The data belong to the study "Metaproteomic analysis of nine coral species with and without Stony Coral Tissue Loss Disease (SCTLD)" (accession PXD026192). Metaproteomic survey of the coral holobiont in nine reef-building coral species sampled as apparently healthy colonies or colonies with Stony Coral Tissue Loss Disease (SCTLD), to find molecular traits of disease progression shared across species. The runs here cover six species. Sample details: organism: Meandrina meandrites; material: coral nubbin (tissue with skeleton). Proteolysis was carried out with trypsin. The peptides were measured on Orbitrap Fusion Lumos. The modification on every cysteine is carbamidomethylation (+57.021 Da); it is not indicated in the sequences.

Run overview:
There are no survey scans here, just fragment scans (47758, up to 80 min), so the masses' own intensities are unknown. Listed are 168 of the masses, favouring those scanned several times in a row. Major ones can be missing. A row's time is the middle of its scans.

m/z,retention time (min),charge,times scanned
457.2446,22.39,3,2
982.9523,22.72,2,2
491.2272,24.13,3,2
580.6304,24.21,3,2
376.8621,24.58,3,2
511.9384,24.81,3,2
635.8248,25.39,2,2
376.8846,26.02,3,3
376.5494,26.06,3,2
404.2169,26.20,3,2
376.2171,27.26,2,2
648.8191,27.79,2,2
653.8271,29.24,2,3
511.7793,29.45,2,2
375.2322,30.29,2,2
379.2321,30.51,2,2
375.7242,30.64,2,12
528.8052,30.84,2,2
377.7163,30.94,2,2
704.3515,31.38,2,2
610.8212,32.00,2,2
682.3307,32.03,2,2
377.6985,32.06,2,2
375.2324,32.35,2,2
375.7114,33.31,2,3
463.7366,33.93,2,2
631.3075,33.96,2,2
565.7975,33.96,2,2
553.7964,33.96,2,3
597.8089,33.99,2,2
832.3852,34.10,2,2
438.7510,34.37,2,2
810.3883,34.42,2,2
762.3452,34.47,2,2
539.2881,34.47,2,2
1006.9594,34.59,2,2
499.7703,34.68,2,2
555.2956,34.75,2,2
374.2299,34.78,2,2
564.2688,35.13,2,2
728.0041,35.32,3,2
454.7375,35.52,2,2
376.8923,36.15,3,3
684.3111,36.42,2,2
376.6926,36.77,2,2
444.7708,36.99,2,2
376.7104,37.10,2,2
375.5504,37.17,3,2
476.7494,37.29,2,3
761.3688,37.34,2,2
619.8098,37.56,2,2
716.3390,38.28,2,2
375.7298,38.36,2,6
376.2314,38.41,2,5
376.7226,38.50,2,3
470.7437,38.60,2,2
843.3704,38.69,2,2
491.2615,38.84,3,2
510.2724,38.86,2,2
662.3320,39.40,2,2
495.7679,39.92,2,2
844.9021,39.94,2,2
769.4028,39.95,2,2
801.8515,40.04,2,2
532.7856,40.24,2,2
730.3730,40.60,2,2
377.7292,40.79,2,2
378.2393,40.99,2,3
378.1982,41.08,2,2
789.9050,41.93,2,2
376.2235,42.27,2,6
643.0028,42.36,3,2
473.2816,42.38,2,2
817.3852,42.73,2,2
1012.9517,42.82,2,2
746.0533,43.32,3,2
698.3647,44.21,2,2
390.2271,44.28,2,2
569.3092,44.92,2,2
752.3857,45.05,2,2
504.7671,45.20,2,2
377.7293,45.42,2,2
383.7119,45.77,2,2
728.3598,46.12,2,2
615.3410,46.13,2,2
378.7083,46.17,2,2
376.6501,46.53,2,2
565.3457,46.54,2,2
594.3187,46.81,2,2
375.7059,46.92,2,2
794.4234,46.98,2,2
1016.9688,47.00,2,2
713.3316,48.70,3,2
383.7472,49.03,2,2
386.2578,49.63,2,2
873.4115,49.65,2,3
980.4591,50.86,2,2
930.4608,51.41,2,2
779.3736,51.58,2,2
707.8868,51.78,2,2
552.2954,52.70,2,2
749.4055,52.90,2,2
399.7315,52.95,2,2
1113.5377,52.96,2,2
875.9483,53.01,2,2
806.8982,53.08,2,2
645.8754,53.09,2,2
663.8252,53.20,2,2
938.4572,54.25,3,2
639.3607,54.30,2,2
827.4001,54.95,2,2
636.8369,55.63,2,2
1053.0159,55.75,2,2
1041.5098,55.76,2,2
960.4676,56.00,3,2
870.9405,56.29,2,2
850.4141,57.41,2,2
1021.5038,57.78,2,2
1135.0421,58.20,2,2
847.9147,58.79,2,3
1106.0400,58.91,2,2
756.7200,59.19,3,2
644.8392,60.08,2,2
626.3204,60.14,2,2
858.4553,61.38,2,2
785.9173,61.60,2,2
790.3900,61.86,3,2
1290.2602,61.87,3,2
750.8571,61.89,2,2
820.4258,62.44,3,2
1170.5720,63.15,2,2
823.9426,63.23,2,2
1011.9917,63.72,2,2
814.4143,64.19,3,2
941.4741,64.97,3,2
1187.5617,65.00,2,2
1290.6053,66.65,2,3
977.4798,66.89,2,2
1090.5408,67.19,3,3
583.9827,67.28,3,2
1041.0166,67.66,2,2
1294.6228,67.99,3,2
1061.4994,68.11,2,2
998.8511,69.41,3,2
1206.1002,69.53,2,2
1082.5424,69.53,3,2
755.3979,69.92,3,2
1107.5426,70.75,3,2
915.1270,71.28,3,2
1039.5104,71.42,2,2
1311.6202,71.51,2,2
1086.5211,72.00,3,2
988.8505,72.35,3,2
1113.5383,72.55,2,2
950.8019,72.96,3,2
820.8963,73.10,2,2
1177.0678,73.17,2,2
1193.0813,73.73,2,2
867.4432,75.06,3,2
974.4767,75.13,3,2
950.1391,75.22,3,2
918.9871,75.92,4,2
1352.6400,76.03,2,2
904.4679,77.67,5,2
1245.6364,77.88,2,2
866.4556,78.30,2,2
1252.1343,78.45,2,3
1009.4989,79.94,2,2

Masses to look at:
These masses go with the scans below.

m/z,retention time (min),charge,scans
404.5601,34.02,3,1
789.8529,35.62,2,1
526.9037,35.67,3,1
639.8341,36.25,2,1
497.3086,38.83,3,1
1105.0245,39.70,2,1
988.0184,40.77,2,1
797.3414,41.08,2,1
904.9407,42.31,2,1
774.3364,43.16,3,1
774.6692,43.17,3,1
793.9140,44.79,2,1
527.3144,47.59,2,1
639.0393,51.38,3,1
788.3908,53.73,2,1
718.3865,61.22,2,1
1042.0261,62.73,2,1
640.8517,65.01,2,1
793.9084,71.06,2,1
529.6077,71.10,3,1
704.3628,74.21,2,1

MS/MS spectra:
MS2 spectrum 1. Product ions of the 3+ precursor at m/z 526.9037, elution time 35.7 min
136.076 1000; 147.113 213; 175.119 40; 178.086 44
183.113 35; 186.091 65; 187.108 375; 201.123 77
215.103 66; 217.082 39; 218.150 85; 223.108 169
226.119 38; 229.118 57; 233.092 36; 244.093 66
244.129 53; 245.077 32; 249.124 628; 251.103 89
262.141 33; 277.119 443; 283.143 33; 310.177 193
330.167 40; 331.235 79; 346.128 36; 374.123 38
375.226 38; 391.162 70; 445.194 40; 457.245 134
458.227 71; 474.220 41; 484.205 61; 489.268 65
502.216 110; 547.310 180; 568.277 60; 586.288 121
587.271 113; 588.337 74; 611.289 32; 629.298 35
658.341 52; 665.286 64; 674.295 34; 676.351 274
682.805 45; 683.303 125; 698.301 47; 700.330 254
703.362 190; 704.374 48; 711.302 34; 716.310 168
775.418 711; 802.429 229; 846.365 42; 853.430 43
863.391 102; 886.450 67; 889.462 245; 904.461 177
What it could be:
#1 DVKDEEYNEFYK	0.99
Explained peaks:
136.076 1000 [imm Y]; 147.113 213 [y1]; 175.119 40 [none]; 178.086 44 [none]
183.113 35 [none]; 186.091 65 [none]; 187.108 375 [a2]; 201.123 77 [none]
215.103 66 [b2]; 217.082 39 [none]; 218.150 85 [none]; 223.108 169 [none]
226.119 38 [none]; 229.118 57 [none]; 233.092 36 [none]; 244.093 66 [none]
244.129 53 [none]; 245.077 32 [none]; 249.124 628 [none]; 251.103 89 [none]
262.141 33 [none]; 277.119 443 [none]; 283.143 33 [none]; 310.177 193 [y2]
330.167 40 [none]; 331.235 79 [none]; 346.128 36 [none]; 374.123 38 [none]
375.226 38 [none]; 391.162 70 [NEF internal]; 445.194 40 [none]; 457.245 134 [y3]
458.227 71 [b4]; 474.220 41 [none]; 484.205 61 [none]; 489.268 65 [none]
502.216 110 [KDEE internal]; 547.310 180 [none]; 568.277 60 [y4-H2O]; 586.288 121 [y4]
587.271 113 [b5]; 588.337 74 [none]; 611.289 32 [none]; 629.298 35 [none]
658.341 52 [none]; 665.286 64 [none]; 674.295 34 [y10-NH3++]; 676.351 274 [none]
682.805 45 [y10++]; 683.303 125 [y5-NH3]; 698.301 47 [b6-H2O]; 700.330 254 [y5]
703.362 190 [none]; 704.374 48 [none]; 711.302 34 [none]; 716.310 168 [b6]
775.418 711 [none]; 802.429 229 [none]; 846.365 42 [y6-NH3]; 853.430 43 [none]
863.391 102 [y6]; 886.450 67 [none]; 889.462 245 [none]; 904.461 177 [none]
Likely interfering peptide: YSVDVNLDK, charge 2, m/z 526.77; its peaks: b2 at 251.103 | y2 at 262.141 | y3 at 375.226 | y4 at 489.268 | y5 at 588.337 | y6 at 703.362 | y7 at 802.429 | y8 at 889.462

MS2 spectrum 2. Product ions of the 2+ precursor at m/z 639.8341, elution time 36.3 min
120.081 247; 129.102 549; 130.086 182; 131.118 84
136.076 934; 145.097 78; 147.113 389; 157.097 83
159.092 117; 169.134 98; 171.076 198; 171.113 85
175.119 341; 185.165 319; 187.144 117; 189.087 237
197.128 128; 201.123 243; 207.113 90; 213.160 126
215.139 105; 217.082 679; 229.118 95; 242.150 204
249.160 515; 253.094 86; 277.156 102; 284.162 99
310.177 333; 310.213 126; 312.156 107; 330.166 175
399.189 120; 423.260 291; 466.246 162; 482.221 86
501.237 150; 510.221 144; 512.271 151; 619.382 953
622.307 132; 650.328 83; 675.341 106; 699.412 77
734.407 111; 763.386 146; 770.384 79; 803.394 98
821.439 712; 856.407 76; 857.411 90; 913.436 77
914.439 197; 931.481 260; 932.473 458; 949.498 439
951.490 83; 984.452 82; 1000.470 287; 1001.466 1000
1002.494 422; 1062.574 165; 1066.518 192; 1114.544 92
What it could be:
#1 TDIQSDPVLYK	0.99
Explained peaks:
120.081 247 [none]; 129.102 549 [y1-H2O]; 130.086 182 [y1-NH3]; 131.118 84 [none]
136.076 934 [imm Y]; 145.097 78 [none]; 147.113 389 [y1]; 157.097 83 [none]
159.092 117 [none]; 169.134 98 [PV-CO internal]; 171.076 198 [none]; 171.113 85 [none]
175.119 341 [none]; 185.165 319 [VL-CO internal]; 187.144 117 [none]; 189.087 237 [a2]
197.128 128 [PV internal]; 201.123 243 [DI-CO internal]; 207.113 90 [none]; 213.160 126 [VL internal]
215.139 105 [none]; 217.082 679 [b2]; 229.118 95 [DI internal]; 242.150 204 [IQ internal]
249.160 515 [LY-CO internal]; 253.094 86 [none]; 277.156 102 [LY internal]; 284.162 99 [none]
310.177 333 [y2]; 310.213 126 [PVL internal]; 312.156 107 [b3-H2O]; 330.166 175 [b3]
399.189 120 [SDPV internal]; 423.260 291 [y3]; 466.246 162 [y8-H2O++]; 482.221 86 [none]
501.237 150 [none]; 510.221 144 [none]; 512.271 151 [none]; 619.382 953 [y5]
622.307 132 [none]; 650.328 83 [none]; 675.341 106 [none]; 699.412 77 [none]
734.407 111 [y6]; 763.386 146 [none]; 770.384 79 [none]; 803.394 98 [none]
821.439 712 [y7]; 856.407 76 [b8]; 857.411 90 [none]; 913.436 77 [none]
914.439 197 [none]; 931.481 260 [y8-H2O]; 932.473 458 [y8-NH3]; 949.498 439 [y8]
951.490 83 [none]; 984.452 82 [none]; 1000.470 287 [none]; 1001.466 1000 [none]
1002.494 422 [none]; 1062.574 165 [y9]; 1066.518 192 [none]; 1114.544 92 [b10-H2O]

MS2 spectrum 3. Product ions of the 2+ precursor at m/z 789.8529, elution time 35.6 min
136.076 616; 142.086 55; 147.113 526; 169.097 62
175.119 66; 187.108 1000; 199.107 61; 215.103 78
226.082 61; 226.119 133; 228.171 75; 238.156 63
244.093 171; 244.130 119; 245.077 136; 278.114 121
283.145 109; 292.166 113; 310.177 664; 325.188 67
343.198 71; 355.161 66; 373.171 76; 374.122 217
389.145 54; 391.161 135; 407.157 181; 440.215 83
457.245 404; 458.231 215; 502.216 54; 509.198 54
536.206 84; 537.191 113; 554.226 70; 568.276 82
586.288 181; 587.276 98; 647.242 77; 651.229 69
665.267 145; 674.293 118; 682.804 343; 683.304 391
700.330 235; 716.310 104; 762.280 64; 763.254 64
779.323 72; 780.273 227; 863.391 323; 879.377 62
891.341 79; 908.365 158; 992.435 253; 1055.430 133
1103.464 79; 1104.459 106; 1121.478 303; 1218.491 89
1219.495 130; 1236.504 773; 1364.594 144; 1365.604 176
The same neutral mass as scan 1, in a different charge state and at about the same time. The peaks in common include that scan's b6, y1, y2, y3, y4, y5, y6 and y10++.
What it could be:
#1 DVKDEEYNEFYK	0.99
Explained peaks:
136.076 616 [imm Y]; 142.086 55 [none]; 147.113 526 [y1]; 169.097 62 [none]
175.119 66 [none]; 187.108 1000 [a2]; 199.107 61 [none]; 215.103 78 [b2]
226.082 61 [NE-H2O internal]; 226.119 133 [none]; 228.171 75 [VK internal]; 238.156 63 [none]
244.093 171 [NE internal]; 244.130 119 [KD internal]; 245.077 136 [DE internal]; 278.114 121 [YN internal]
283.145 109 [none]; 292.166 113 [y2-H2O]; 310.177 664 [y2]; 325.188 67 [b3-H2O]
343.198 71 [b3]; 355.161 66 [KDE-H2O internal]; 373.171 76 [KDE internal]; 374.122 217 [DEE internal]
389.145 54 [EYN-H2O internal]; 391.161 135 [NEF internal]; 407.157 181 [EYN internal]; 440.215 83 [b4-H2O]
457.245 404 [y3]; 458.231 215 [none]; 502.216 54 [KDEE internal]; 509.198 54 [none]
536.206 84 [none]; 537.191 113 [none]; 554.226 70 [YNEF internal]; 568.276 82 [y4-H2O]
586.288 181 [y4]; 587.276 98 [none]; 647.242 77 [none]; 651.229 69 [none]
665.267 145 [none]; 674.293 118 [y10-NH3++]; 682.804 343 [y10++]; 683.304 391 [y5-NH3]
700.330 235 [y5]; 716.310 104 [b6]; 762.280 64 [none]; 763.254 64 [none]
779.323 72 [none]; 780.273 227 [none]; 863.391 323 [y6]; 879.377 62 [b7]
891.341 79 [none]; 908.365 158 [none]; 992.435 253 [y7]; 1055.430 133 [none]
1103.464 79 [y8-H2O]; 1104.459 106 [y8-H2O M+1]; 1121.478 303 [y8]; 1218.491 89 [y9-H2O]
1219.495 130 [y9-H2O M+1]; 1236.504 773 [y9]; 1364.594 144 [y10]; 1365.604 176 [y10 M+1]

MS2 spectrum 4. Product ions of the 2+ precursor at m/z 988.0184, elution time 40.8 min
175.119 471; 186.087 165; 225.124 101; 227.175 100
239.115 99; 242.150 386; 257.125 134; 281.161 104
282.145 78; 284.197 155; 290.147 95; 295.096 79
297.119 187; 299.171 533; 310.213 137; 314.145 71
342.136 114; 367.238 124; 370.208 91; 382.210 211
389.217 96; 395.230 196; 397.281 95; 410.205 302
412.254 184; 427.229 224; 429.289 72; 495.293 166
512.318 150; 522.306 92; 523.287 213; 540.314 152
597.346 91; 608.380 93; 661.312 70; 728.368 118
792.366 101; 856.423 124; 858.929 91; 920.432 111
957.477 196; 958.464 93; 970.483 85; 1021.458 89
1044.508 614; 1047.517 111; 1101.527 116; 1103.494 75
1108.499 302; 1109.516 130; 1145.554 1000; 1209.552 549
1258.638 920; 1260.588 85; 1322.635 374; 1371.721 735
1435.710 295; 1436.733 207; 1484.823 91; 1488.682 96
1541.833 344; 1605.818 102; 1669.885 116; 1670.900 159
What it could be:
#1 LQQGLLLTSTQQQM[Oxidation]VDR	0.99
Explained peaks:
175.119 471 [y1]; 186.087 165 [none]; 225.124 101 [b2-NH3]; 227.175 100 [none]
239.115 99 [none]; 242.150 386 [b2]; 257.125 134 [none]; 281.161 104 [none]
282.145 78 [none]; 284.197 155 [GLL internal]; 290.147 95 [y2]; 295.096 79 [none]
297.119 187 [none]; 299.171 533 [QGL internal]; 310.213 137 [none]; 314.145 71 [QQG internal]
342.136 114 [none]; 367.238 124 [none]; 370.208 91 [b3]; 382.210 211 [none]
389.217 96 [y3]; 395.230 196 [none]; 397.281 95 [GLLL internal]; 410.205 302 [b4-NH3]
412.254 184 [QGLL internal]; 427.229 224 [b4]; 429.289 72 [none]; 495.293 166 [none]
512.318 150 [a5]; 522.306 92 [b5-H2O]; 523.287 213 [b5-NH3]; 540.314 152 [b5]
597.346 91 [none]; 608.380 93 [none]; 661.312 70 [none]; 728.368 118 [y6-CH4SO]
792.366 101 [y6]; 856.423 124 [y7-CH4SO]; 858.929 91 [y15-NH3++]; 920.432 111 [y7]
957.477 196 [y8-CH4SO]; 958.464 93 [none]; 970.483 85 [none]; 1021.458 89 [none]
1044.508 614 [y9-CH4SO]; 1047.517 111 [none]; 1101.527 116 [none]; 1103.494 75 [none]
1108.499 302 [y9]; 1109.516 130 [none]; 1145.554 1000 [y10-CH4SO]; 1209.552 549 [y10]
1258.638 920 [y11-CH4SO]; 1260.588 85 [none]; 1322.635 374 [y11]; 1371.721 735 [y12-CH4SO]
1435.710 295 [y12]; 1436.733 207 [none]; 1484.823 91 [none]; 1488.682 96 [none]
1541.833 344 [y14-CH4SO]; 1605.818 102 [y14]; 1669.885 116 [y15-CH4SO]; 1670.900 159 [y15-CH4SO M+1]

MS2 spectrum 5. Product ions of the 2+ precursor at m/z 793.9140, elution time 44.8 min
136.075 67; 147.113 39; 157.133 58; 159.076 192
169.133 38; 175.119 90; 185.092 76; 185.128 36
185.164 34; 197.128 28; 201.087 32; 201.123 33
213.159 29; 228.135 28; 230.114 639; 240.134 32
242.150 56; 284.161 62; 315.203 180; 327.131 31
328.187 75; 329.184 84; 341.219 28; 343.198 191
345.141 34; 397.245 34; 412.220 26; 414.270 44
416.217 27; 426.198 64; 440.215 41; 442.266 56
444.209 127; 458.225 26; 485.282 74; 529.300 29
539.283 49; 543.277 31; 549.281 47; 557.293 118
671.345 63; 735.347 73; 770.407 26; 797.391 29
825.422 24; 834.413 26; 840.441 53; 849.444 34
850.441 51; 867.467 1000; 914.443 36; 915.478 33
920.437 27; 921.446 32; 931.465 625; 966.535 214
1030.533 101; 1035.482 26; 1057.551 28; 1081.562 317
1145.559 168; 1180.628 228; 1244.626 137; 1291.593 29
What it could be:
#1 TGAIVDVPVGEGM[Oxidation]LGR	0.99
Explained peaks:
136.075 67 [none]; 147.113 39 [none]; 157.133 58 [AI-CO internal]; 159.076 192 [b2]
169.133 38 [VP-CO internal]; 175.119 90 [y1]; 185.092 76 [none]; 185.128 36 [AI internal]
185.164 34 [IV-CO internal]; 197.128 28 [VP internal]; 201.087 32 [none]; 201.123 33 [none]
213.159 29 [IV internal]; 228.135 28 [none]; 230.114 639 [b3]; 240.134 32 [none]
242.150 56 [GAI internal]; 284.161 62 [none]; 315.203 180 [a4]; 327.131 31 [none]
328.187 75 [IVD internal]; 329.184 84 [none]; 341.219 28 [GAIV internal]; 343.198 191 [b4]
345.141 34 [none]; 397.245 34 [none]; 412.220 26 [none]; 414.270 44 [a5]
416.217 27 [none]; 426.198 64 [none]; 440.215 41 [PVGEG internal]; 442.266 56 [b5]
444.209 127 [none]; 458.225 26 [none]; 485.282 74 [y5-CH4SO]; 529.300 29 [a6]
539.283 49 [b6-H2O]; 543.277 31 [none]; 549.281 47 [y5]; 557.293 118 [b6]
671.345 63 [y7-CH4SO]; 735.347 73 [y7]; 770.407 26 [none]; 797.391 29 [none]
825.422 24 [none]; 834.413 26 [y8]; 840.441 53 [none]; 849.444 34 [none]
850.441 51 [none]; 867.467 1000 [y9-CH4SO]; 914.443 36 [y9-NH3]; 915.478 33 [none]
920.437 27 [none]; 921.446 32 [none]; 931.465 625 [y9]; 966.535 214 [y10-CH4SO]
1030.533 101 [y10]; 1035.482 26 [none]; 1057.551 28 [none]; 1081.562 317 [y11-CH4SO]
1145.559 168 [y11]; 1180.628 228 [y12-CH4SO]; 1244.626 137 [y12]; 1291.593 29 [none]

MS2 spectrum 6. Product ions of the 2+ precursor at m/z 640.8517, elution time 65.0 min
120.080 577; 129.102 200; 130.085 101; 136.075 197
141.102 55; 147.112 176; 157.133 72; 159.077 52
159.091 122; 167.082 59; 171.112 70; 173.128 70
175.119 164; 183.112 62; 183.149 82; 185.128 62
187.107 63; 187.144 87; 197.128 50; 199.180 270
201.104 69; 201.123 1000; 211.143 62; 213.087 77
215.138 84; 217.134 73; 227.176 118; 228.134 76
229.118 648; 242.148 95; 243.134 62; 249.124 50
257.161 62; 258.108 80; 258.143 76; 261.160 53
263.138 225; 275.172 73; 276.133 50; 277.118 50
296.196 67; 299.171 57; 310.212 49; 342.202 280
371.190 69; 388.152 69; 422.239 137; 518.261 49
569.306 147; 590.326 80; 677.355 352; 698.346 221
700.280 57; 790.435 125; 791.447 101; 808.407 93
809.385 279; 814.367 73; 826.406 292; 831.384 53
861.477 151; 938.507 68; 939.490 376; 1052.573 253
What it could be:
#1 DILLQEFFQK	0.99
Explained peaks:
120.080 577 [imm F]; 129.102 200 [y1-H2O]; 130.085 101 [y1-NH3]; 136.075 197 [none]
141.102 55 [none]; 147.112 176 [y1]; 157.133 72 [none]; 159.077 52 [none]
159.091 122 [none]; 167.082 59 [none]; 171.112 70 [none]; 173.128 70 [none]
175.119 164 [none]; 183.112 62 [none]; 183.149 82 [none]; 185.128 62 [none]
187.107 63 [none]; 187.144 87 [none]; 197.128 50 [none]; 199.180 270 [IL-CO internal]
201.104 69 [none]; 201.123 1000 [a2]; 211.143 62 [none]; 213.087 77 [none]
215.138 84 [none]; 217.134 73 [none]; 227.176 118 [IL internal]; 228.134 76 [none]
229.118 648 [b2]; 242.148 95 [LQ internal]; 243.134 62 [none]; 249.124 50 [EF-CO internal]
257.161 62 [y2-H2O]; 258.108 80 [QE internal]; 258.143 76 [y2-NH3]; 261.160 53 [none]
263.138 225 [none]; 275.172 73 [y2]; 276.133 50 [FQ internal]; 277.118 50 [EF internal]
296.196 67 [none]; 299.171 57 [none]; 310.212 49 [none]; 342.202 280 [b3]
371.190 69 [LQE internal]; 388.152 69 [none]; 422.239 137 [y3]; 518.261 49 [LQEF internal]
569.306 147 [y4]; 590.326 80 [none]; 677.355 352 [none]; 698.346 221 [y5]
700.280 57 [none]; 790.435 125 [none]; 791.447 101 [none]; 808.407 93 [none]
809.385 279 [y6-NH3]; 814.367 73 [none]; 826.406 292 [y6]; 831.384 53 [none]
861.477 151 [none]; 938.507 68 [none]; 939.490 376 [y7]; 1052.573 253 [y8]

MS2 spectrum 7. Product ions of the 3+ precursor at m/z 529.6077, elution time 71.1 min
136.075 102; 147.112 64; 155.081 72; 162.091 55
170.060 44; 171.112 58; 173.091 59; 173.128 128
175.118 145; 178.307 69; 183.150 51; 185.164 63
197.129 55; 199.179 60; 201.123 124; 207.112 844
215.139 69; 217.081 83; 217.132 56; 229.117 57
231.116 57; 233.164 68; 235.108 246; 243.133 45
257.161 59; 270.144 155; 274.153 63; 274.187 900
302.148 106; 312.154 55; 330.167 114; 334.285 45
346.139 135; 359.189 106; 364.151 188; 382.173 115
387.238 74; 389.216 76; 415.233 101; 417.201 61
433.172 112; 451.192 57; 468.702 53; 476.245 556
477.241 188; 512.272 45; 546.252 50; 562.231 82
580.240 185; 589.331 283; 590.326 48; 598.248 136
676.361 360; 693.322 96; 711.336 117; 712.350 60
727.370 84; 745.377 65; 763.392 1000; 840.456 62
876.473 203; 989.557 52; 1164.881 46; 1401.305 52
What it could be:
#1 SFFSEIISSISDVR	0.99
Explained peaks:
136.075 102 [none]; 147.112 64 [none]; 155.081 72 [none]; 162.091 55 [none]
170.060 44 [none]; 171.112 58 [none]; 173.091 59 [none]; 173.128 128 [IS-CO internal]
175.118 145 [y1]; 178.307 69 [none]; 183.150 51 [none]; 185.164 63 [none]
197.129 55 [none]; 199.179 60 [none]; 201.123 124 [IS internal]; 207.112 844 [a2]
215.139 69 [EI-CO internal]; 217.081 83 [SE internal]; 217.132 56 [none]; 229.117 57 [none]
231.116 57 [none]; 233.164 68 [none]; 235.108 246 [b2]; 243.133 45 [EI internal]
257.161 59 [y2-NH3]; 270.144 155 [none]; 274.153 63 [none]; 274.187 900 [y2]
302.148 106 [none]; 312.154 55 [none]; 330.167 114 [y6-NH3++]; 334.285 45 [none]
346.139 135 [FSE-H2O internal]; 359.189 106 [none]; 364.151 188 [FSE internal]; 382.173 115 [b3]
387.238 74 [none]; 389.216 76 [y3]; 415.233 101 [none]; 417.201 61 [none]
433.172 112 [none]; 451.192 57 [b4-H2O]; 468.702 53 [none]; 476.245 556 [y4]
477.241 188 [none]; 512.272 45 [none]; 546.252 50 [none]; 562.231 82 [none]
580.240 185 [b5-H2O]; 589.331 283 [y5]; 590.326 48 [none]; 598.248 136 [b5]
676.361 360 [y6]; 693.322 96 [b6-H2O]; 711.336 117 [b6]; 712.350 60 [none]
727.370 84 [none]; 745.377 65 [y7-H2O]; 763.392 1000 [y7]; 840.456 62 [none]
876.473 203 [y8]; 989.557 52 [y9]; 1164.881 46 [none]; 1401.305 52 [none]

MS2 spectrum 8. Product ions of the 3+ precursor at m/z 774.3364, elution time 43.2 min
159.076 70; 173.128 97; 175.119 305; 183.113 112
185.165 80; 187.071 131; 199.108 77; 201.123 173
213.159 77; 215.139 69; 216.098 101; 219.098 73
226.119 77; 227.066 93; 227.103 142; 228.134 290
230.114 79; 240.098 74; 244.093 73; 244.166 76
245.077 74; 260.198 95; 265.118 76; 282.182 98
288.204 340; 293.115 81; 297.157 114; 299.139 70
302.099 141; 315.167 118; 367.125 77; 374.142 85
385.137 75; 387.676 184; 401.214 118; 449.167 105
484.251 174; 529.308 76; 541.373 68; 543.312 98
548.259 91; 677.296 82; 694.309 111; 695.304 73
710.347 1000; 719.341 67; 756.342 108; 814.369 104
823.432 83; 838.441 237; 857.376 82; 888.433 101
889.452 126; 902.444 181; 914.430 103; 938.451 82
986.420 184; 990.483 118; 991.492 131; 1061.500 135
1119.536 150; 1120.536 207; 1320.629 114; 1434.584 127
What it could be:
#1 KEDGTYYEFGEDIPEM[Oxidation]PER	0.99
Explained peaks:
159.076 70 [none]; 173.128 97 [none]; 175.119 305 [y1]; 183.113 112 [none]
185.165 80 [none]; 187.071 131 [none]; 199.108 77 [none]; 201.123 173 [none]
213.159 77 [none]; 215.139 69 [none]; 216.098 101 [none]; 219.098 73 [none]
226.119 77 [none]; 227.066 93 [none]; 227.103 142 [none]; 228.134 290 [none]
230.114 79 [none]; 240.098 74 [none]; 244.093 73 [none]; 244.166 76 [none]
245.077 74 [none]; 260.198 95 [none]; 265.118 76 [none]; 282.182 98 [none]
288.204 340 [none]; 293.115 81 [none]; 297.157 114 [none]; 299.139 70 [none]
302.099 141 [none]; 315.167 118 [none]; 367.125 77 [none]; 374.142 85 [none]
385.137 75 [none]; 387.676 184 [y6++]; 401.214 118 [y3]; 449.167 105 [none]
484.251 174 [none]; 529.308 76 [none]; 541.373 68 [none]; 543.312 98 [none]
548.259 91 [y4]; 677.296 82 [y5]; 694.309 111 [b6]; 695.304 73 [none]
710.347 1000 [y6-CH4SO]; 719.341 67 [none]; 756.342 108 [y6-H2O]; 814.369 104 [y13++]
823.432 83 [y7-CH4SO]; 838.441 237 [none]; 857.376 82 [b7]; 888.433 101 [none]
889.452 126 [none]; 902.444 181 [none]; 914.430 103 [none]; 938.451 82 [none]
986.420 184 [b8]; 990.483 118 [none]; 991.492 131 [none]; 1061.500 135 [none]
1119.536 150 [none]; 1120.536 207 [none]; 1320.629 114 [none]; 1434.584 127 [b12]

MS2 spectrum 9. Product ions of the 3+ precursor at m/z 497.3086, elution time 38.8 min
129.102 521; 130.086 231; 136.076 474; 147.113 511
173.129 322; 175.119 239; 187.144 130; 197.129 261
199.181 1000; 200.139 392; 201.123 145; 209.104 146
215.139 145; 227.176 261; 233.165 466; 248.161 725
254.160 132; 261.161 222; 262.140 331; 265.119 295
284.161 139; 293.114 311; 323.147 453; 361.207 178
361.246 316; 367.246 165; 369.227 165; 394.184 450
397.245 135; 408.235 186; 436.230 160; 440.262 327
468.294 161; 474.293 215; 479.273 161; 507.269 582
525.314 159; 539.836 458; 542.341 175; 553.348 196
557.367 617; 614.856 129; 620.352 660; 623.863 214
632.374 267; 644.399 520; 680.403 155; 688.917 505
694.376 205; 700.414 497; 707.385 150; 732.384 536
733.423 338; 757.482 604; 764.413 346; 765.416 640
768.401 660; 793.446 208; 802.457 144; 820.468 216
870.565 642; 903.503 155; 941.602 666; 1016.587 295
What it could be:
#1 ILANHAILSPVITK	0.99
Explained peaks:
129.102 521 [y1-H2O]; 130.086 231 [y1-NH3]; 136.076 474 [none]; 147.113 511 [y1]
173.129 322 [LS-CO internal]; 175.119 239 [none]; 187.144 130 [IT-CO internal]; 197.129 261 [PV internal]
199.181 1000 [a2]; 200.139 392 [none]; 201.123 145 [LS internal]; 209.104 146 [HA internal]
215.139 145 [IT internal]; 227.176 261 [b2]; 233.165 466 [none]; 248.161 725 [y2]
254.160 132 [none]; 261.161 222 [none]; 262.140 331 [none]; 265.119 295 [none]
284.161 139 [SPV internal]; 293.114 311 [none]; 323.147 453 [ANH internal]; 361.207 178 [none]
361.246 316 [y3]; 367.246 165 [none]; 369.227 165 [none]; 394.184 450 [ANHA internal]
397.245 135 [LSPV internal]; 408.235 186 [none]; 436.230 160 [LANH internal]; 440.262 327 [none]
468.294 161 [none]; 474.293 215 [none]; 479.273 161 [none]; 507.269 582 [none]
525.314 159 [none]; 539.836 458 [y10++]; 542.341 175 [none]; 553.348 196 [none]
557.367 617 [y5]; 614.856 129 [none]; 620.352 660 [b6]; 623.863 214 [y12-NH3++]
632.374 267 [y12++]; 644.399 520 [y6]; 680.403 155 [y13-NH3++]; 688.917 505 [y13++]
694.376 205 [none]; 700.414 497 [none]; 707.385 150 [none]; 732.384 536 [none]
733.423 338 [none]; 757.482 604 [y7]; 764.413 346 [none]; 765.416 640 [none]
768.401 660 [none]; 793.446 208 [none]; 802.457 144 [none]; 820.468 216 [none]
870.565 642 [y8]; 903.503 155 [none]; 941.602 666 [y9]; 1016.587 295 [none]

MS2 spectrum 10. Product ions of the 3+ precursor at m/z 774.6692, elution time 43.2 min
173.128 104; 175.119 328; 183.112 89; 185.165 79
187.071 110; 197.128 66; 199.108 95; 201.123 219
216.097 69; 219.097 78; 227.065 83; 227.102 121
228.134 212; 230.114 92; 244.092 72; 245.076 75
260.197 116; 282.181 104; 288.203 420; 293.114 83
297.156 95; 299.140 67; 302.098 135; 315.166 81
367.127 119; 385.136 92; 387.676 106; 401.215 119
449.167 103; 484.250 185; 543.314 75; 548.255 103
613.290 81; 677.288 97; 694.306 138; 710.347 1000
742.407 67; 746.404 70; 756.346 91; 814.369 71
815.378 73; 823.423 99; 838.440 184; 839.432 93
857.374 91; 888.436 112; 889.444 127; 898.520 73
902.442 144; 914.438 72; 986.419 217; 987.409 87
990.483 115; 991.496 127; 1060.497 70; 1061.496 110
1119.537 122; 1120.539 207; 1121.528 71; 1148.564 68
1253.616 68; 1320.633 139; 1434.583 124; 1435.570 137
What it could be:
#1 KEDGTYYEFGEDIPEM[Oxidation]PER picked at isotope +1	0.99
Explained peaks:
173.128 104 [none]; 175.119 328 [y1]; 183.112 89 [none]; 185.165 79 [none]
187.071 110 [none]; 197.128 66 [none]; 199.108 95 [none]; 201.123 219 [none]
216.097 69 [none]; 219.097 78 [none]; 227.065 83 [none]; 227.102 121 [none]
228.134 212 [none]; 230.114 92 [none]; 244.092 72 [none]; 245.076 75 [none]
260.197 116 [none]; 282.181 104 [none]; 288.203 420 [none]; 293.114 83 [none]
297.156 95 [none]; 299.140 67 [none]; 302.098 135 [none]; 315.166 81 [none]
367.127 119 [none]; 385.136 92 [none]; 387.676 106 [y6++]; 401.215 119 [y3]
449.167 103 [none]; 484.250 185 [y4-CH4SO]; 543.314 75 [none]; 548.255 103 [y4]
613.290 81 [none]; 677.288 97 [y5]; 694.306 138 [b6]; 710.347 1000 [y6-CH4SO]
742.407 67 [none]; 746.404 70 [none]; 756.346 91 [y6-H2O]; 814.369 71 [none]
815.378 73 [none]; 823.423 99 [none]; 838.440 184 [none]; 839.432 93 [none]
857.374 91 [b7]; 888.436 112 [none]; 889.444 127 [none]; 898.520 73 [none]
902.442 144 [none]; 914.438 72 [none]; 986.419 217 [b8]; 987.409 87 [none]
990.483 115 [none]; 991.496 127 [none]; 1060.497 70 [none]; 1061.496 110 [none]
1119.537 122 [none]; 1120.539 207 [none]; 1121.528 71 [none]; 1148.564 68 [none]
1253.616 68 [none]; 1320.633 139 [none]; 1434.583 124 [b12]; 1435.570 137 [none]

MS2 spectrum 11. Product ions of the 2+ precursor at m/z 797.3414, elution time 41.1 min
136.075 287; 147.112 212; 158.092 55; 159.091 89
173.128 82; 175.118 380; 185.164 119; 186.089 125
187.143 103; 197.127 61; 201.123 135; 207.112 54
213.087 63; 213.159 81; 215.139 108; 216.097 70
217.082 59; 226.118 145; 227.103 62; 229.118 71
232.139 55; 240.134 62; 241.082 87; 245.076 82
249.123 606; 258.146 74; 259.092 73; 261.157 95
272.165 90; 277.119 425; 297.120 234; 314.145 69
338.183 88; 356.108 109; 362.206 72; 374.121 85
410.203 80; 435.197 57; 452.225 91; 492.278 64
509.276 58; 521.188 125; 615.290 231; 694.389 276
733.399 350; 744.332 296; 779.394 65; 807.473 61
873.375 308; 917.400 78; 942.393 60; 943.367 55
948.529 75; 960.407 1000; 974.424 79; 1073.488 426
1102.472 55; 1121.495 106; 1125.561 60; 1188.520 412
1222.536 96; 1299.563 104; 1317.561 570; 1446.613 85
What it could be:
#1 FEEDLSEEYNYR	0.99
Explained peaks:
136.075 287 [imm Y]; 147.112 212 [none]; 158.092 55 [y1-NH3]; 159.091 89 [none]
173.128 82 [LS-CO internal]; 175.118 380 [y1]; 185.164 119 [none]; 186.089 125 [none]
187.143 103 [none]; 197.127 61 [none]; 201.123 135 [LS internal]; 207.112 54 [none]
213.087 63 [none]; 213.159 81 [none]; 215.139 108 [none]; 216.097 70 [none]
217.082 59 [SE internal]; 226.118 145 [none]; 227.103 62 [none]; 229.118 71 [DL internal]
232.139 55 [none]; 240.134 62 [none]; 241.082 87 [EE-H2O internal]; 245.076 82 [ED internal]
249.123 606 [a2]; 258.146 74 [none]; 259.092 73 [EE internal]; 261.157 95 [none]
272.165 90 [none]; 277.119 425 [b2]; 297.120 234 [none]; 314.145 69 [none]
338.183 88 [y2]; 356.108 109 [EED-H2O internal]; 362.206 72 [none]; 374.121 85 [EED internal]
410.203 80 [none]; 435.197 57 [y3-NH3]; 452.225 91 [y3]; 492.278 64 [none]
509.276 58 [none]; 521.188 125 [b4]; 615.290 231 [y4]; 694.389 276 [none]
733.399 350 [none]; 744.332 296 [y5]; 779.394 65 [none]; 807.473 61 [none]
873.375 308 [y6]; 917.400 78 [none]; 942.393 60 [y7-H2O]; 943.367 55 [none]
948.529 75 [none]; 960.407 1000 [y7]; 974.424 79 [none]; 1073.488 426 [y8]
1102.472 55 [none]; 1121.495 106 [none]; 1125.561 60 [none]; 1188.520 412 [y9]
1222.536 96 [none]; 1299.563 104 [none]; 1317.561 570 [y10]; 1446.613 85 [y11]

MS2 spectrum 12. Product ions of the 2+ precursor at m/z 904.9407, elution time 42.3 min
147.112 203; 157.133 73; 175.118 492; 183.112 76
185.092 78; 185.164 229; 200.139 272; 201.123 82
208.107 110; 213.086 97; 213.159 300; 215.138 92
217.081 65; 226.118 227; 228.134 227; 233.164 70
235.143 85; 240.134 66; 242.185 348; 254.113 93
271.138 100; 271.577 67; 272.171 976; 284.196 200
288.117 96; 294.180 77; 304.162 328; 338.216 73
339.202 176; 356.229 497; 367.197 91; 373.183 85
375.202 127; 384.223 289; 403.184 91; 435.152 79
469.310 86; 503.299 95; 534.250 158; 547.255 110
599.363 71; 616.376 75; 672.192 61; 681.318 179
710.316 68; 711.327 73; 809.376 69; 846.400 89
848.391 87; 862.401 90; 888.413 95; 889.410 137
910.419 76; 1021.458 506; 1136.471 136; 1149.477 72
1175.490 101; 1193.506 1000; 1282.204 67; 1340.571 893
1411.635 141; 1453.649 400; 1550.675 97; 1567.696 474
What it could be: not identified

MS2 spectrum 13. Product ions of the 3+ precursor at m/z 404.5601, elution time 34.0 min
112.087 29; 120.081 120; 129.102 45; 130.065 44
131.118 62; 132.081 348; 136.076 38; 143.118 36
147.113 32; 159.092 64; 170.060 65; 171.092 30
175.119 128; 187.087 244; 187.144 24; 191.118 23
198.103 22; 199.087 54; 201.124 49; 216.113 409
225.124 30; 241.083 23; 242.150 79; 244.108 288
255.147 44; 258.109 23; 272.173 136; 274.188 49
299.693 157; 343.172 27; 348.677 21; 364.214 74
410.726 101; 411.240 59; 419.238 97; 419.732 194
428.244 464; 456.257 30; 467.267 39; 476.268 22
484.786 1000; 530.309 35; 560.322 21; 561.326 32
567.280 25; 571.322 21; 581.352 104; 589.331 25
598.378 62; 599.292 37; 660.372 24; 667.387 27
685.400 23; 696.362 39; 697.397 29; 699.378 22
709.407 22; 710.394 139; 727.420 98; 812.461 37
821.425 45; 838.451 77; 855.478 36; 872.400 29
What it could be:
#1 GWIQEGLRPR	0.99
Explained peaks:
112.087 29 [imm R-NH3]; 120.081 120 [none]; 129.102 45 [none]; 130.065 44 [none]
131.118 62 [none]; 132.081 348 [none]; 136.076 38 [none]; 143.118 36 [none]
147.113 32 [none]; 159.092 64 [imm W]; 170.060 65 [none]; 171.092 30 [none]
175.119 128 [y1]; 187.087 244 [none]; 187.144 24 [none]; 191.118 23 [none]
198.103 22 [none]; 199.087 54 [none]; 201.124 49 [none]; 216.113 409 [a2]
225.124 30 [none]; 241.083 23 [none]; 242.150 79 [IQ internal]; 244.108 288 [b2]
255.147 44 [y2-NH3]; 258.109 23 [QE internal]; 272.173 136 [y2]; 274.188 49 [none]
299.693 157 [y5++]; 343.172 27 [none]; 348.677 21 [none]; 364.214 74 [y6++]
410.726 101 [none]; 411.240 59 [none]; 419.238 97 [y7-H2O++]; 419.732 194 [y7-NH3++]
428.244 464 [y7++]; 456.257 30 [EGLR internal]; 467.267 39 [none]; 476.268 22 [y8-NH3++]
484.786 1000 [y8++]; 530.309 35 [none]; 560.322 21 [none]; 561.326 32 [none]
567.280 25 [none]; 571.322 21 [none]; 581.352 104 [y5-NH3]; 589.331 25 [none]
598.378 62 [y5]; 599.292 37 [none]; 660.372 24 [none]; 667.387 27 [none]
685.400 23 [none]; 696.362 39 [none]; 697.397 29 [none]; 699.378 22 [none]
709.407 22 [y6-H2O]; 710.394 139 [y6-NH3]; 727.420 98 [y6]; 812.461 37 [none]
821.425 45 [none]; 838.451 77 [y7-NH3]; 855.478 36 [y7]; 872.400 29 [none]

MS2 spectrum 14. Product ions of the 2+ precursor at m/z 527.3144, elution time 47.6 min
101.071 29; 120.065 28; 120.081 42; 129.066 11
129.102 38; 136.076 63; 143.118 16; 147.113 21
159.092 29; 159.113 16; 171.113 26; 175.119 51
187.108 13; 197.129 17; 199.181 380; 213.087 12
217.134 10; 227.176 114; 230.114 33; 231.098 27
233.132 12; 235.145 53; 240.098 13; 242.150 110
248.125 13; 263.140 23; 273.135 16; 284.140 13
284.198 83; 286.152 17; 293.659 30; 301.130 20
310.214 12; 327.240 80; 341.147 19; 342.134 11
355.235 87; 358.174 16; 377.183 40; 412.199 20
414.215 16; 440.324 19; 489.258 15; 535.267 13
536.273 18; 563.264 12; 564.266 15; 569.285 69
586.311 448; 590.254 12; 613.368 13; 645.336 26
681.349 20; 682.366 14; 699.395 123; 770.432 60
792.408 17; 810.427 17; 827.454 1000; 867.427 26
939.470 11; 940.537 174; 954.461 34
What it could be:
#1 LLQLPQWR	0.95
Explained peaks:
101.071 29 [imm Q]; 120.065 28 [none]; 120.081 42 [none]; 129.066 11 [none]
129.102 38 [none]; 136.076 63 [none]; 143.118 16 [none]; 147.113 21 [none]
159.092 29 [imm W]; 159.113 16 [none]; 171.113 26 [none]; 175.119 51 [y1]
187.108 13 [none]; 197.129 17 [none]; 199.181 380 [a2]; 213.087 12 [none]
217.134 10 [none]; 227.176 114 [b2]; 230.114 33 [none]; 231.098 27 [none]
233.132 12 [none]; 235.145 53 [none]; 240.098 13 [none]; 242.150 110 [LQ internal]
248.125 13 [none]; 263.140 23 [none]; 273.135 16 [none]; 284.140 13 [none]
284.198 83 [none]; 286.152 17 [none]; 293.659 30 [y4++]; 301.130 20 [none]
310.214 12 [none]; 327.240 80 [a3]; 341.147 19 [none]; 342.134 11 [none]
355.235 87 [b3]; 358.174 16 [none]; 377.183 40 [none]; 412.199 20 [PQW internal]
414.215 16 [none]; 440.324 19 [none]; 489.258 15 [y3]; 535.267 13 [none]
536.273 18 [none]; 563.264 12 [none]; 564.266 15 [none]; 569.285 69 [y4-NH3]
586.311 448 [y4]; 590.254 12 [none]; 613.368 13 [none]; 645.336 26 [none]
681.349 20 [none]; 682.366 14 [y5-NH3]; 699.395 123 [y5]; 770.432 60 [none]
792.408 17 [none]; 810.427 17 [y6-NH3]; 827.454 1000 [y6]; 867.427 26 [none]
939.470 11 [none]; 940.537 174 [y7]; 954.461 34 [none]

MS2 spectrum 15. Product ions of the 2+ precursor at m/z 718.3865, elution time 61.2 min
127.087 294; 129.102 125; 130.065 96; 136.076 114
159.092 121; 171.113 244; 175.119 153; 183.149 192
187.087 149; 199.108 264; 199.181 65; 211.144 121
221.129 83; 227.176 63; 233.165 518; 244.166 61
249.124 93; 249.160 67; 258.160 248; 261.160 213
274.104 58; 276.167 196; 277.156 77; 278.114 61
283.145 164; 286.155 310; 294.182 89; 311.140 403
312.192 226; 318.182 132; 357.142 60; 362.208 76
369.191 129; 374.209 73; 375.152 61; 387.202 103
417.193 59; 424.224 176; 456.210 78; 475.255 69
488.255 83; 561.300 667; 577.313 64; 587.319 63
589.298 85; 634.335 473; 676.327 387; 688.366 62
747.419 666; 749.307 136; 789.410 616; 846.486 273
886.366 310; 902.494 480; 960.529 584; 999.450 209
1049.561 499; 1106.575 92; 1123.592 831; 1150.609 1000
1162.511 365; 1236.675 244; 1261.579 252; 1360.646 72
What it could be:
#1 VWTFLLDGVETR	0.99
Explained peaks:
127.087 294 [none]; 129.102 125 [none]; 130.065 96 [none]; 136.076 114 [none]
159.092 121 [imm W]; 171.113 244 [none]; 175.119 153 [y1]; 183.149 192 [none]
187.087 149 [none]; 199.108 264 [none]; 199.181 65 [none]; 211.144 121 [none]
221.129 83 [none]; 227.176 63 [none]; 233.165 518 [none]; 244.166 61 [none]
249.124 93 [none]; 249.160 67 [none]; 258.160 248 [a2]; 261.160 213 [none]
274.104 58 [none]; 276.167 196 [y2]; 277.156 77 [none]; 278.114 61 [none]
283.145 164 [none]; 286.155 310 [b2]; 294.182 89 [none]; 311.140 403 [none]
312.192 226 [none]; 318.182 132 [none]; 357.142 60 [none]; 362.208 76 [TFL internal]
369.191 129 [b3-H2O]; 374.209 73 [none]; 375.152 61 [none]; 387.202 103 [b3]
417.193 59 [none]; 424.224 176 [none]; 456.210 78 [none]; 475.255 69 [none]
488.255 83 [none]; 561.300 667 [y5]; 577.313 64 [none]; 587.319 63 [none]
589.298 85 [none]; 634.335 473 [none]; 676.327 387 [y6]; 688.366 62 [none]
747.419 666 [none]; 749.307 136 [none]; 789.410 616 [y7]; 846.486 273 [none]
886.366 310 [none]; 902.494 480 [y8]; 960.529 584 [none]; 999.450 209 [none]
1049.561 499 [y9]; 1106.575 92 [none]; 1123.592 831 [none]; 1150.609 1000 [y10]
1162.511 365 [none]; 1236.675 244 [none]; 1261.579 252 [none]; 1360.646 72 [none]

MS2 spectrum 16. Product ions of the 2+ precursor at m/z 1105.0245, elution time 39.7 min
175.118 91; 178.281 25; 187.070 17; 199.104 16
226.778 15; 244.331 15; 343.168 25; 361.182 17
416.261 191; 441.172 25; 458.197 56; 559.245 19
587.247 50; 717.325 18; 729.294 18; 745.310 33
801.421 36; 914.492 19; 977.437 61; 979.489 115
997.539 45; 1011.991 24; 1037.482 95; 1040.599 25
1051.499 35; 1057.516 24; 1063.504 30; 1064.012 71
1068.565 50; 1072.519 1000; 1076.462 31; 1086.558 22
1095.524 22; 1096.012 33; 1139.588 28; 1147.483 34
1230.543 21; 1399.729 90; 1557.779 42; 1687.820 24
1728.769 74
What it could be:
#1 ADRDEASPYAAM[Oxidation]LAAQDVAAR picked at isotope +1	0.99
Explained peaks:
175.118 91 [y1]; 178.281 25 [none]; 187.070 17 [b2]; 199.104 16 [none]
226.778 15 [none]; 244.331 15 [none]; 343.168 25 [b3]; 361.182 17 [none]
416.261 191 [y4]; 441.172 25 [b4-NH3]; 458.197 56 [b4]; 559.245 19 [a5]
587.247 50 [b5]; 717.325 18 [none]; 729.294 18 [none]; 745.310 33 [b7]
801.421 36 [y8]; 914.492 19 [y9]; 977.437 61 [none]; 979.489 115 [none]
997.539 45 [y10-CH4SO]; 1011.991 24 [none]; 1037.482 95 [none]; 1040.599 25 [none]
1051.499 35 [none]; 1057.516 24 [none]; 1063.504 30 [none]; 1064.012 71 [none]
1068.565 50 [none]; 1072.519 1000 [precursor-CH4SO++]; 1076.462 31 [b10]; 1086.558 22 [none]
1095.524 22 [precursor-H2O++]; 1096.012 33 [precursor-NH3++]; 1139.588 28 [none]; 1147.483 34 [b11]
1230.543 21 [none]; 1399.729 90 [y14-CH4SO]; 1557.779 42 [none]; 1687.820 24 [none]
1728.769 74 [b17-CH4SO]

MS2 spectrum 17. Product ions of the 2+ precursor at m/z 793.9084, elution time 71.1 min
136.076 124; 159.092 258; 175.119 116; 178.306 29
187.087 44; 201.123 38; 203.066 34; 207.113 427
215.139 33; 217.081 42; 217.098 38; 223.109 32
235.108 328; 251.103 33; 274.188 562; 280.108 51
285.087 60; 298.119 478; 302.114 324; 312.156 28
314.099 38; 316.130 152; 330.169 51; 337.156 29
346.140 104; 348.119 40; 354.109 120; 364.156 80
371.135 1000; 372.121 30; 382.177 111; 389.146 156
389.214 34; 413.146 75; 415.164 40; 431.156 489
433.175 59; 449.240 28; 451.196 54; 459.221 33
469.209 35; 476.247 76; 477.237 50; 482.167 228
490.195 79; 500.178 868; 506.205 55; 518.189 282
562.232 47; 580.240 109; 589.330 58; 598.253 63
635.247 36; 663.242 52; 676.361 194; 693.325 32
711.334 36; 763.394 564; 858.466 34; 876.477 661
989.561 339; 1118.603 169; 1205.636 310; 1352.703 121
Same neutral mass as scan 7, at another charge and at about the same time. Shared peaks include that scan's y2, y3, y4, y5, y6, y7, y8 and y9.
What it could be:
#1 SFFSEIISSISDVR	0.99
Explained peaks:
136.076 124 [none]; 159.092 258 [none]; 175.119 116 [y1]; 178.306 29 [none]
187.087 44 [none]; 201.123 38 [IS internal]; 203.066 34 [SD internal]; 207.113 427 [a2]
215.139 33 [none]; 217.081 42 [SE internal]; 217.098 38 [b2-H2O]; 223.109 32 [none]
235.108 328 [b2]; 251.103 33 [none]; 274.188 562 [y2]; 280.108 51 [none]
285.087 60 [none]; 298.119 478 [none]; 302.114 324 [none]; 312.156 28 [SEI-H2O internal]
314.099 38 [none]; 316.130 152 [none]; 330.169 51 [SEI internal]; 337.156 29 [none]
346.140 104 [none]; 348.119 40 [none]; 354.109 120 [none]; 364.156 80 [none]
371.135 1000 [none]; 372.121 30 [none]; 382.177 111 [b3]; 389.146 156 [none]
389.214 34 [y3]; 413.146 75 [none]; 415.164 40 [none]; 431.156 489 [none]
433.175 59 [none]; 449.240 28 [none]; 451.196 54 [b4-H2O]; 459.221 33 [y4-NH3]
469.209 35 [b4]; 476.247 76 [y4]; 477.237 50 [FSEI internal]; 482.167 228 [none]
490.195 79 [none]; 500.178 868 [none]; 506.205 55 [none]; 518.189 282 [none]
562.232 47 [none]; 580.240 109 [b5-H2O]; 589.330 58 [y5]; 598.253 63 [b5]
635.247 36 [none]; 663.242 52 [none]; 676.361 194 [y6]; 693.325 32 [b6-H2O]
711.334 36 [b6]; 763.394 564 [y7]; 858.466 34 [y8-H2O]; 876.477 661 [y8]
989.561 339 [y9]; 1118.603 169 [y10]; 1205.636 310 [y11]; 1352.703 121 [y12]

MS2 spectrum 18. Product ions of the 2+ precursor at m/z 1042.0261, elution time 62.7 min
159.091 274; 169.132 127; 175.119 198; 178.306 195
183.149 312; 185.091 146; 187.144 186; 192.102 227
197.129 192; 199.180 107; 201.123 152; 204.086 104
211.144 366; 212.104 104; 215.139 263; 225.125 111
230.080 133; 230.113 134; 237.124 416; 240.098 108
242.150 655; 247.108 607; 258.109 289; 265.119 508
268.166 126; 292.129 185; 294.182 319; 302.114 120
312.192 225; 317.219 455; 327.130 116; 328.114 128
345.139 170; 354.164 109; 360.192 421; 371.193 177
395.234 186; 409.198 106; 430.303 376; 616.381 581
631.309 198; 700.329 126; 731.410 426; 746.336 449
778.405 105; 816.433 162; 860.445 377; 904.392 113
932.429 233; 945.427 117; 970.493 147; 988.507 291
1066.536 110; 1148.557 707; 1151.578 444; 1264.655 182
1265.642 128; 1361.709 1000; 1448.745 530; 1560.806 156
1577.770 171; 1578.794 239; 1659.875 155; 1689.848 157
What it could be:
#1 YTLQESPLYQEDWLGLK	0.99
Explained peaks:
159.091 274 [imm W]; 169.132 127 [none]; 175.119 198 [none]; 178.306 195 [none]
183.149 312 [PL-CO internal]; 185.091 146 [SP internal]; 187.144 186 [TL-CO internal]; 192.102 227 [none]
197.129 192 [TL-H2O internal]; 199.180 107 [none]; 201.123 152 [none]; 204.086 104 [none]
211.144 366 [PL internal]; 212.104 104 [none]; 215.139 263 [TL internal]; 225.125 111 [none]
230.080 133 [none]; 230.113 134 [QE-CO internal]; 237.124 416 [a2]; 240.098 108 [QE-H2O internal]
242.150 655 [LQ internal]; 247.108 607 [b2-H2O]; 258.109 289 [QE internal]; 265.119 508 [b2]
268.166 126 [none]; 292.129 185 [YQ internal]; 294.182 319 [none]; 302.114 120 [DW internal]
312.192 225 [none]; 317.219 455 [y3]; 327.130 116 [QES-H2O internal]; 328.114 128 [none]
345.139 170 [QES internal]; 354.164 109 [none]; 360.192 421 [b3-H2O]; 371.193 177 [LQE internal]
395.234 186 [none]; 409.198 106 [none]; 430.303 376 [y4]; 616.381 581 [y5]
631.309 198 [PLYQE internal]; 700.329 126 [none]; 731.410 426 [y6]; 746.336 449 [PLYQED internal]
778.405 105 [none]; 816.433 162 [none]; 860.445 377 [y7]; 904.392 113 [none]
932.429 233 [none]; 945.427 117 [none]; 970.493 147 [y8-H2O]; 988.507 291 [y8]
1066.536 110 [none]; 1148.557 707 [none]; 1151.578 444 [y9]; 1264.655 182 [y10]
1265.642 128 [none]; 1361.709 1000 [y11]; 1448.745 530 [y12]; 1560.806 156 [none]
1577.770 171 [y13]; 1578.794 239 [none]; 1659.875 155 [none]; 1689.848 157 [none]

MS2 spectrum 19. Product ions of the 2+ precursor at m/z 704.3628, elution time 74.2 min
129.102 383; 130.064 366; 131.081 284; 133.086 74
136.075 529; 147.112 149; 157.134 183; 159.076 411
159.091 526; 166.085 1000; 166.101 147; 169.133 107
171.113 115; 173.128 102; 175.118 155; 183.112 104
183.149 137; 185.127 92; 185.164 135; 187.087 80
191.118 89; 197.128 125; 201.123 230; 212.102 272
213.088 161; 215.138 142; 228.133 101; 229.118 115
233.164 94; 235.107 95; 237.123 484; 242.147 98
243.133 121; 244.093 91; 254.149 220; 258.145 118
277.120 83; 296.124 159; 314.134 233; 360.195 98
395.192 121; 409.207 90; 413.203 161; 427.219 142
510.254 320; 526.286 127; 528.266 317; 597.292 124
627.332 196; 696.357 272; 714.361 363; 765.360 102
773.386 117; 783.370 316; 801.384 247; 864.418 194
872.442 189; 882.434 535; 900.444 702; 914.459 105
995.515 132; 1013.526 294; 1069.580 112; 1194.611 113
What it could be:
#1 VPDTITTWVASAF	0.99
Explained peaks:
129.102 383 [none]; 130.064 366 [none]; 131.081 284 [none]; 133.086 74 [none]
136.075 529 [none]; 147.112 149 [none]; 157.134 183 [none]; 159.076 411 [none]
159.091 526 [imm W]; 166.085 1000 [y1]; 166.101 147 [none]; 169.133 107 [a2]
171.113 115 [none]; 173.128 102 [none]; 175.118 155 [none]; 183.112 104 [none]
183.149 137 [none]; 185.127 92 [none]; 185.164 135 [none]; 187.087 80 [none]
191.118 89 [none]; 197.128 125 [b2]; 201.123 230 [none]; 212.102 272 [none]
213.088 161 [none]; 215.138 142 [none]; 228.133 101 [none]; 229.118 115 [none]
233.164 94 [none]; 235.107 95 [none]; 237.123 484 [y2]; 242.147 98 [none]
243.133 121 [none]; 244.093 91 [none]; 254.149 220 [none]; 258.145 118 [VAS internal]
277.120 83 [none]; 296.124 159 [PDT-H2O internal]; 314.134 233 [PDT internal]; 360.195 98 [none]
395.192 121 [y4]; 409.207 90 [none]; 413.203 161 [b4]; 427.219 142 [PDTI internal]
510.254 320 [none]; 526.286 127 [b5]; 528.266 317 [PDTIT internal]; 597.292 124 [none]
627.332 196 [b6]; 696.357 272 [none]; 714.361 363 [none]; 765.360 102 [none]
773.386 117 [none]; 783.370 316 [none]; 801.384 247 [none]; 864.418 194 [y8-H2O]
872.442 189 [none]; 882.434 535 [y8]; 900.444 702 [none]; 914.459 105 [b8]
995.515 132 [y9]; 1013.526 294 [b9]; 1069.580 112 [none]; 1194.611 113 [none]

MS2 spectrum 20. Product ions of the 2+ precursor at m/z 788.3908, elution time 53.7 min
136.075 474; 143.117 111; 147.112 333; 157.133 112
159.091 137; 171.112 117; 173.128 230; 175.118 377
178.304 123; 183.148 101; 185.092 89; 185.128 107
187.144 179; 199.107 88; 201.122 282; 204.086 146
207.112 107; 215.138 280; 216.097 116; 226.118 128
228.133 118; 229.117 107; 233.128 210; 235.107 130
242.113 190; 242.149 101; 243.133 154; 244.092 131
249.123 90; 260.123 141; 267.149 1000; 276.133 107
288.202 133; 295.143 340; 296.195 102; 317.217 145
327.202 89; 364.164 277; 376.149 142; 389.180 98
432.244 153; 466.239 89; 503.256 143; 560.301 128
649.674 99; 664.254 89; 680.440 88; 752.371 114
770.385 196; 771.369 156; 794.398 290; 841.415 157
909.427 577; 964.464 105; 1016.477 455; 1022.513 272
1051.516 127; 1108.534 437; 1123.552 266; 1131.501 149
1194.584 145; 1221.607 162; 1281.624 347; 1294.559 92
What it could be:
#1 HFPATIDSFQDAVK	0.90
Explained peaks:
136.075 474 [none]; 143.117 111 [none]; 147.112 333 [y1]; 157.133 112 [none]
159.091 137 [none]; 171.112 117 [none]; 173.128 230 [none]; 175.118 377 [none]
178.304 123 [none]; 183.148 101 [none]; 185.092 89 [none]; 185.128 107 [none]
187.144 179 [none]; 199.107 88 [none]; 201.122 282 [none]; 204.086 146 [none]
207.112 107 [none]; 215.138 280 [none]; 216.097 116 [none]; 226.118 128 [none]
228.133 118 [none]; 229.117 107 [none]; 233.128 210 [none]; 235.107 130 [none]
242.113 190 [none]; 242.149 101 [none]; 243.133 154 [none]; 244.092 131 [none]
249.123 90 [none]; 260.123 141 [none]; 267.149 1000 [none]; 276.133 107 [none]
288.202 133 [none]; 295.143 340 [none]; 296.195 102 [none]; 317.217 145 [y3]
327.202 89 [none]; 364.164 277 [none]; 376.149 142 [none]; 389.180 98 [none]
432.244 153 [y4]; 466.239 89 [none]; 503.256 143 [none]; 560.301 128 [y5]
649.674 99 [none]; 664.254 89 [none]; 680.440 88 [none]; 752.371 114 [none]
770.385 196 [none]; 771.369 156 [none]; 794.398 290 [y7]; 841.415 157 [none]
909.427 577 [y8]; 964.464 105 [none]; 1016.477 455 [b9]; 1022.513 272 [y9]
1051.516 127 [none]; 1108.534 437 [none]; 1123.552 266 [y10]; 1131.501 149 [none]
1194.584 145 [y11]; 1221.607 162 [none]; 1281.624 347 [none]; 1294.559 92 [none]

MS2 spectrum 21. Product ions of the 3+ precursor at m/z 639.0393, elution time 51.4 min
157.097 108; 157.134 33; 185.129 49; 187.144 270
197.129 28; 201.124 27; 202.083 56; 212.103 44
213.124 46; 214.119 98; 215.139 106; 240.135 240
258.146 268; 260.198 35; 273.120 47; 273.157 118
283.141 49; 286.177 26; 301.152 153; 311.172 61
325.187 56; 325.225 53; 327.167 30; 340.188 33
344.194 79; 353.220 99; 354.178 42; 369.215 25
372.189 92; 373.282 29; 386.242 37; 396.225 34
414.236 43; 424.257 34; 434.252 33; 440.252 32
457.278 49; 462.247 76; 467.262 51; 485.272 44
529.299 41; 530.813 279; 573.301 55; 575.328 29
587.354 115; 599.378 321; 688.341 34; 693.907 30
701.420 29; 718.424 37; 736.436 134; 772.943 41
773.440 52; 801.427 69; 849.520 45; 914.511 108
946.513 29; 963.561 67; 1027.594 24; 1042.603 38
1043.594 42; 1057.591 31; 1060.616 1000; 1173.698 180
What it could be:
#1 GVTIASGGVLPNIHPELLK	0.99
Explained peaks:
157.097 108 [b2]; 157.134 33 [IA-CO internal]; 185.129 49 [IA internal]; 187.144 270 [y3++]
197.129 28 [TI-H2O internal]; 201.124 27 [VT internal]; 202.083 56 [SGG internal]; 212.103 44 [PN internal]
213.124 46 [none]; 214.119 98 [GGV internal]; 215.139 106 [TI internal]; 240.135 240 [b3-H2O]
258.146 268 [b3]; 260.198 35 [y2]; 273.120 47 [ASGG internal]; 273.157 118 [none]
283.141 49 [none]; 286.177 26 [TIA internal]; 301.152 153 [SGGV internal]; 311.172 61 [none]
325.187 56 [LPN internal]; 325.225 53 [none]; 327.167 30 [none]; 340.188 33 [PEL internal]
344.194 79 [none]; 353.220 99 [b4-H2O]; 354.178 42 [none]; 369.215 25 [none]
372.189 92 [none]; 373.282 29 [y3]; 386.242 37 [none]; 396.225 34 [none]
414.236 43 [none]; 424.257 34 [b5-H2O]; 434.252 33 [none]; 440.252 32 [none]
457.278 49 [none]; 462.247 76 [PNIH internal]; 467.262 51 [none]; 485.272 44 [none]
529.299 41 [b6]; 530.813 279 [y9++]; 573.301 55 [none]; 575.328 29 [none]
587.354 115 [y10++]; 599.378 321 [y5]; 688.341 34 [PNIHPE internal]; 693.907 30 [y13++]
701.420 29 [none]; 718.424 37 [y6-H2O]; 736.436 134 [y6]; 772.943 41 [y15++]
773.440 52 [y15++ M+1]; 801.427 69 [none]; 849.520 45 [y7]; 914.511 108 [none]
946.513 29 [none]; 963.561 67 [y8]; 1027.594 24 [none]; 1042.603 38 [y9-H2O]
1043.594 42 [y9-NH3]; 1057.591 31 [none]; 1060.616 1000 [y9]; 1173.698 180 [y10]

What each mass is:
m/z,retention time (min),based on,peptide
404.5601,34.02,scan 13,GWIQEGLRPR
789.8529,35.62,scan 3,DVKDEEYNEFYK
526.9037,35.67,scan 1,DVKDEEYNEFYK
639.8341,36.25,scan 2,TDIQSDPVLYK
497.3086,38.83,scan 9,ILANHAILSPVITK
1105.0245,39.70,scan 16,ADRDEASPYAAM[Oxidation]LAAQDVAAR picked at isotope +1
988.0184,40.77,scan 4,LQQGLLLTSTQQQM[Oxidation]VDR
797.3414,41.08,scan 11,FEEDLSEEYNYR
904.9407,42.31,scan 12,unassigned
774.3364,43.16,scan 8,KEDGTYYEFGEDIPEM[Oxidation]PER
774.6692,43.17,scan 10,KEDGTYYEFGEDIPEM[Oxidation]PER picked at isotope +1
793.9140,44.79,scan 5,TGAIVDVPVGEGM[Oxidation]LGR
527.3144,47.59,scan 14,LLQLPQWR
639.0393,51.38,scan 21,GVTIASGGVLPNIHPELLK
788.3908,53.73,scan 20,HFPATIDSFQDAVK
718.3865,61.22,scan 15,VWTFLLDGVETR
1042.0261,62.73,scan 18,YTLQESPLYQEDWLGLK
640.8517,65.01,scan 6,DILLQEFFQK
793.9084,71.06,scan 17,SFFSEIISSISDVR
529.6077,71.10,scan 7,SFFSEIISSISDVR
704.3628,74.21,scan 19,VPDTITTWVASAF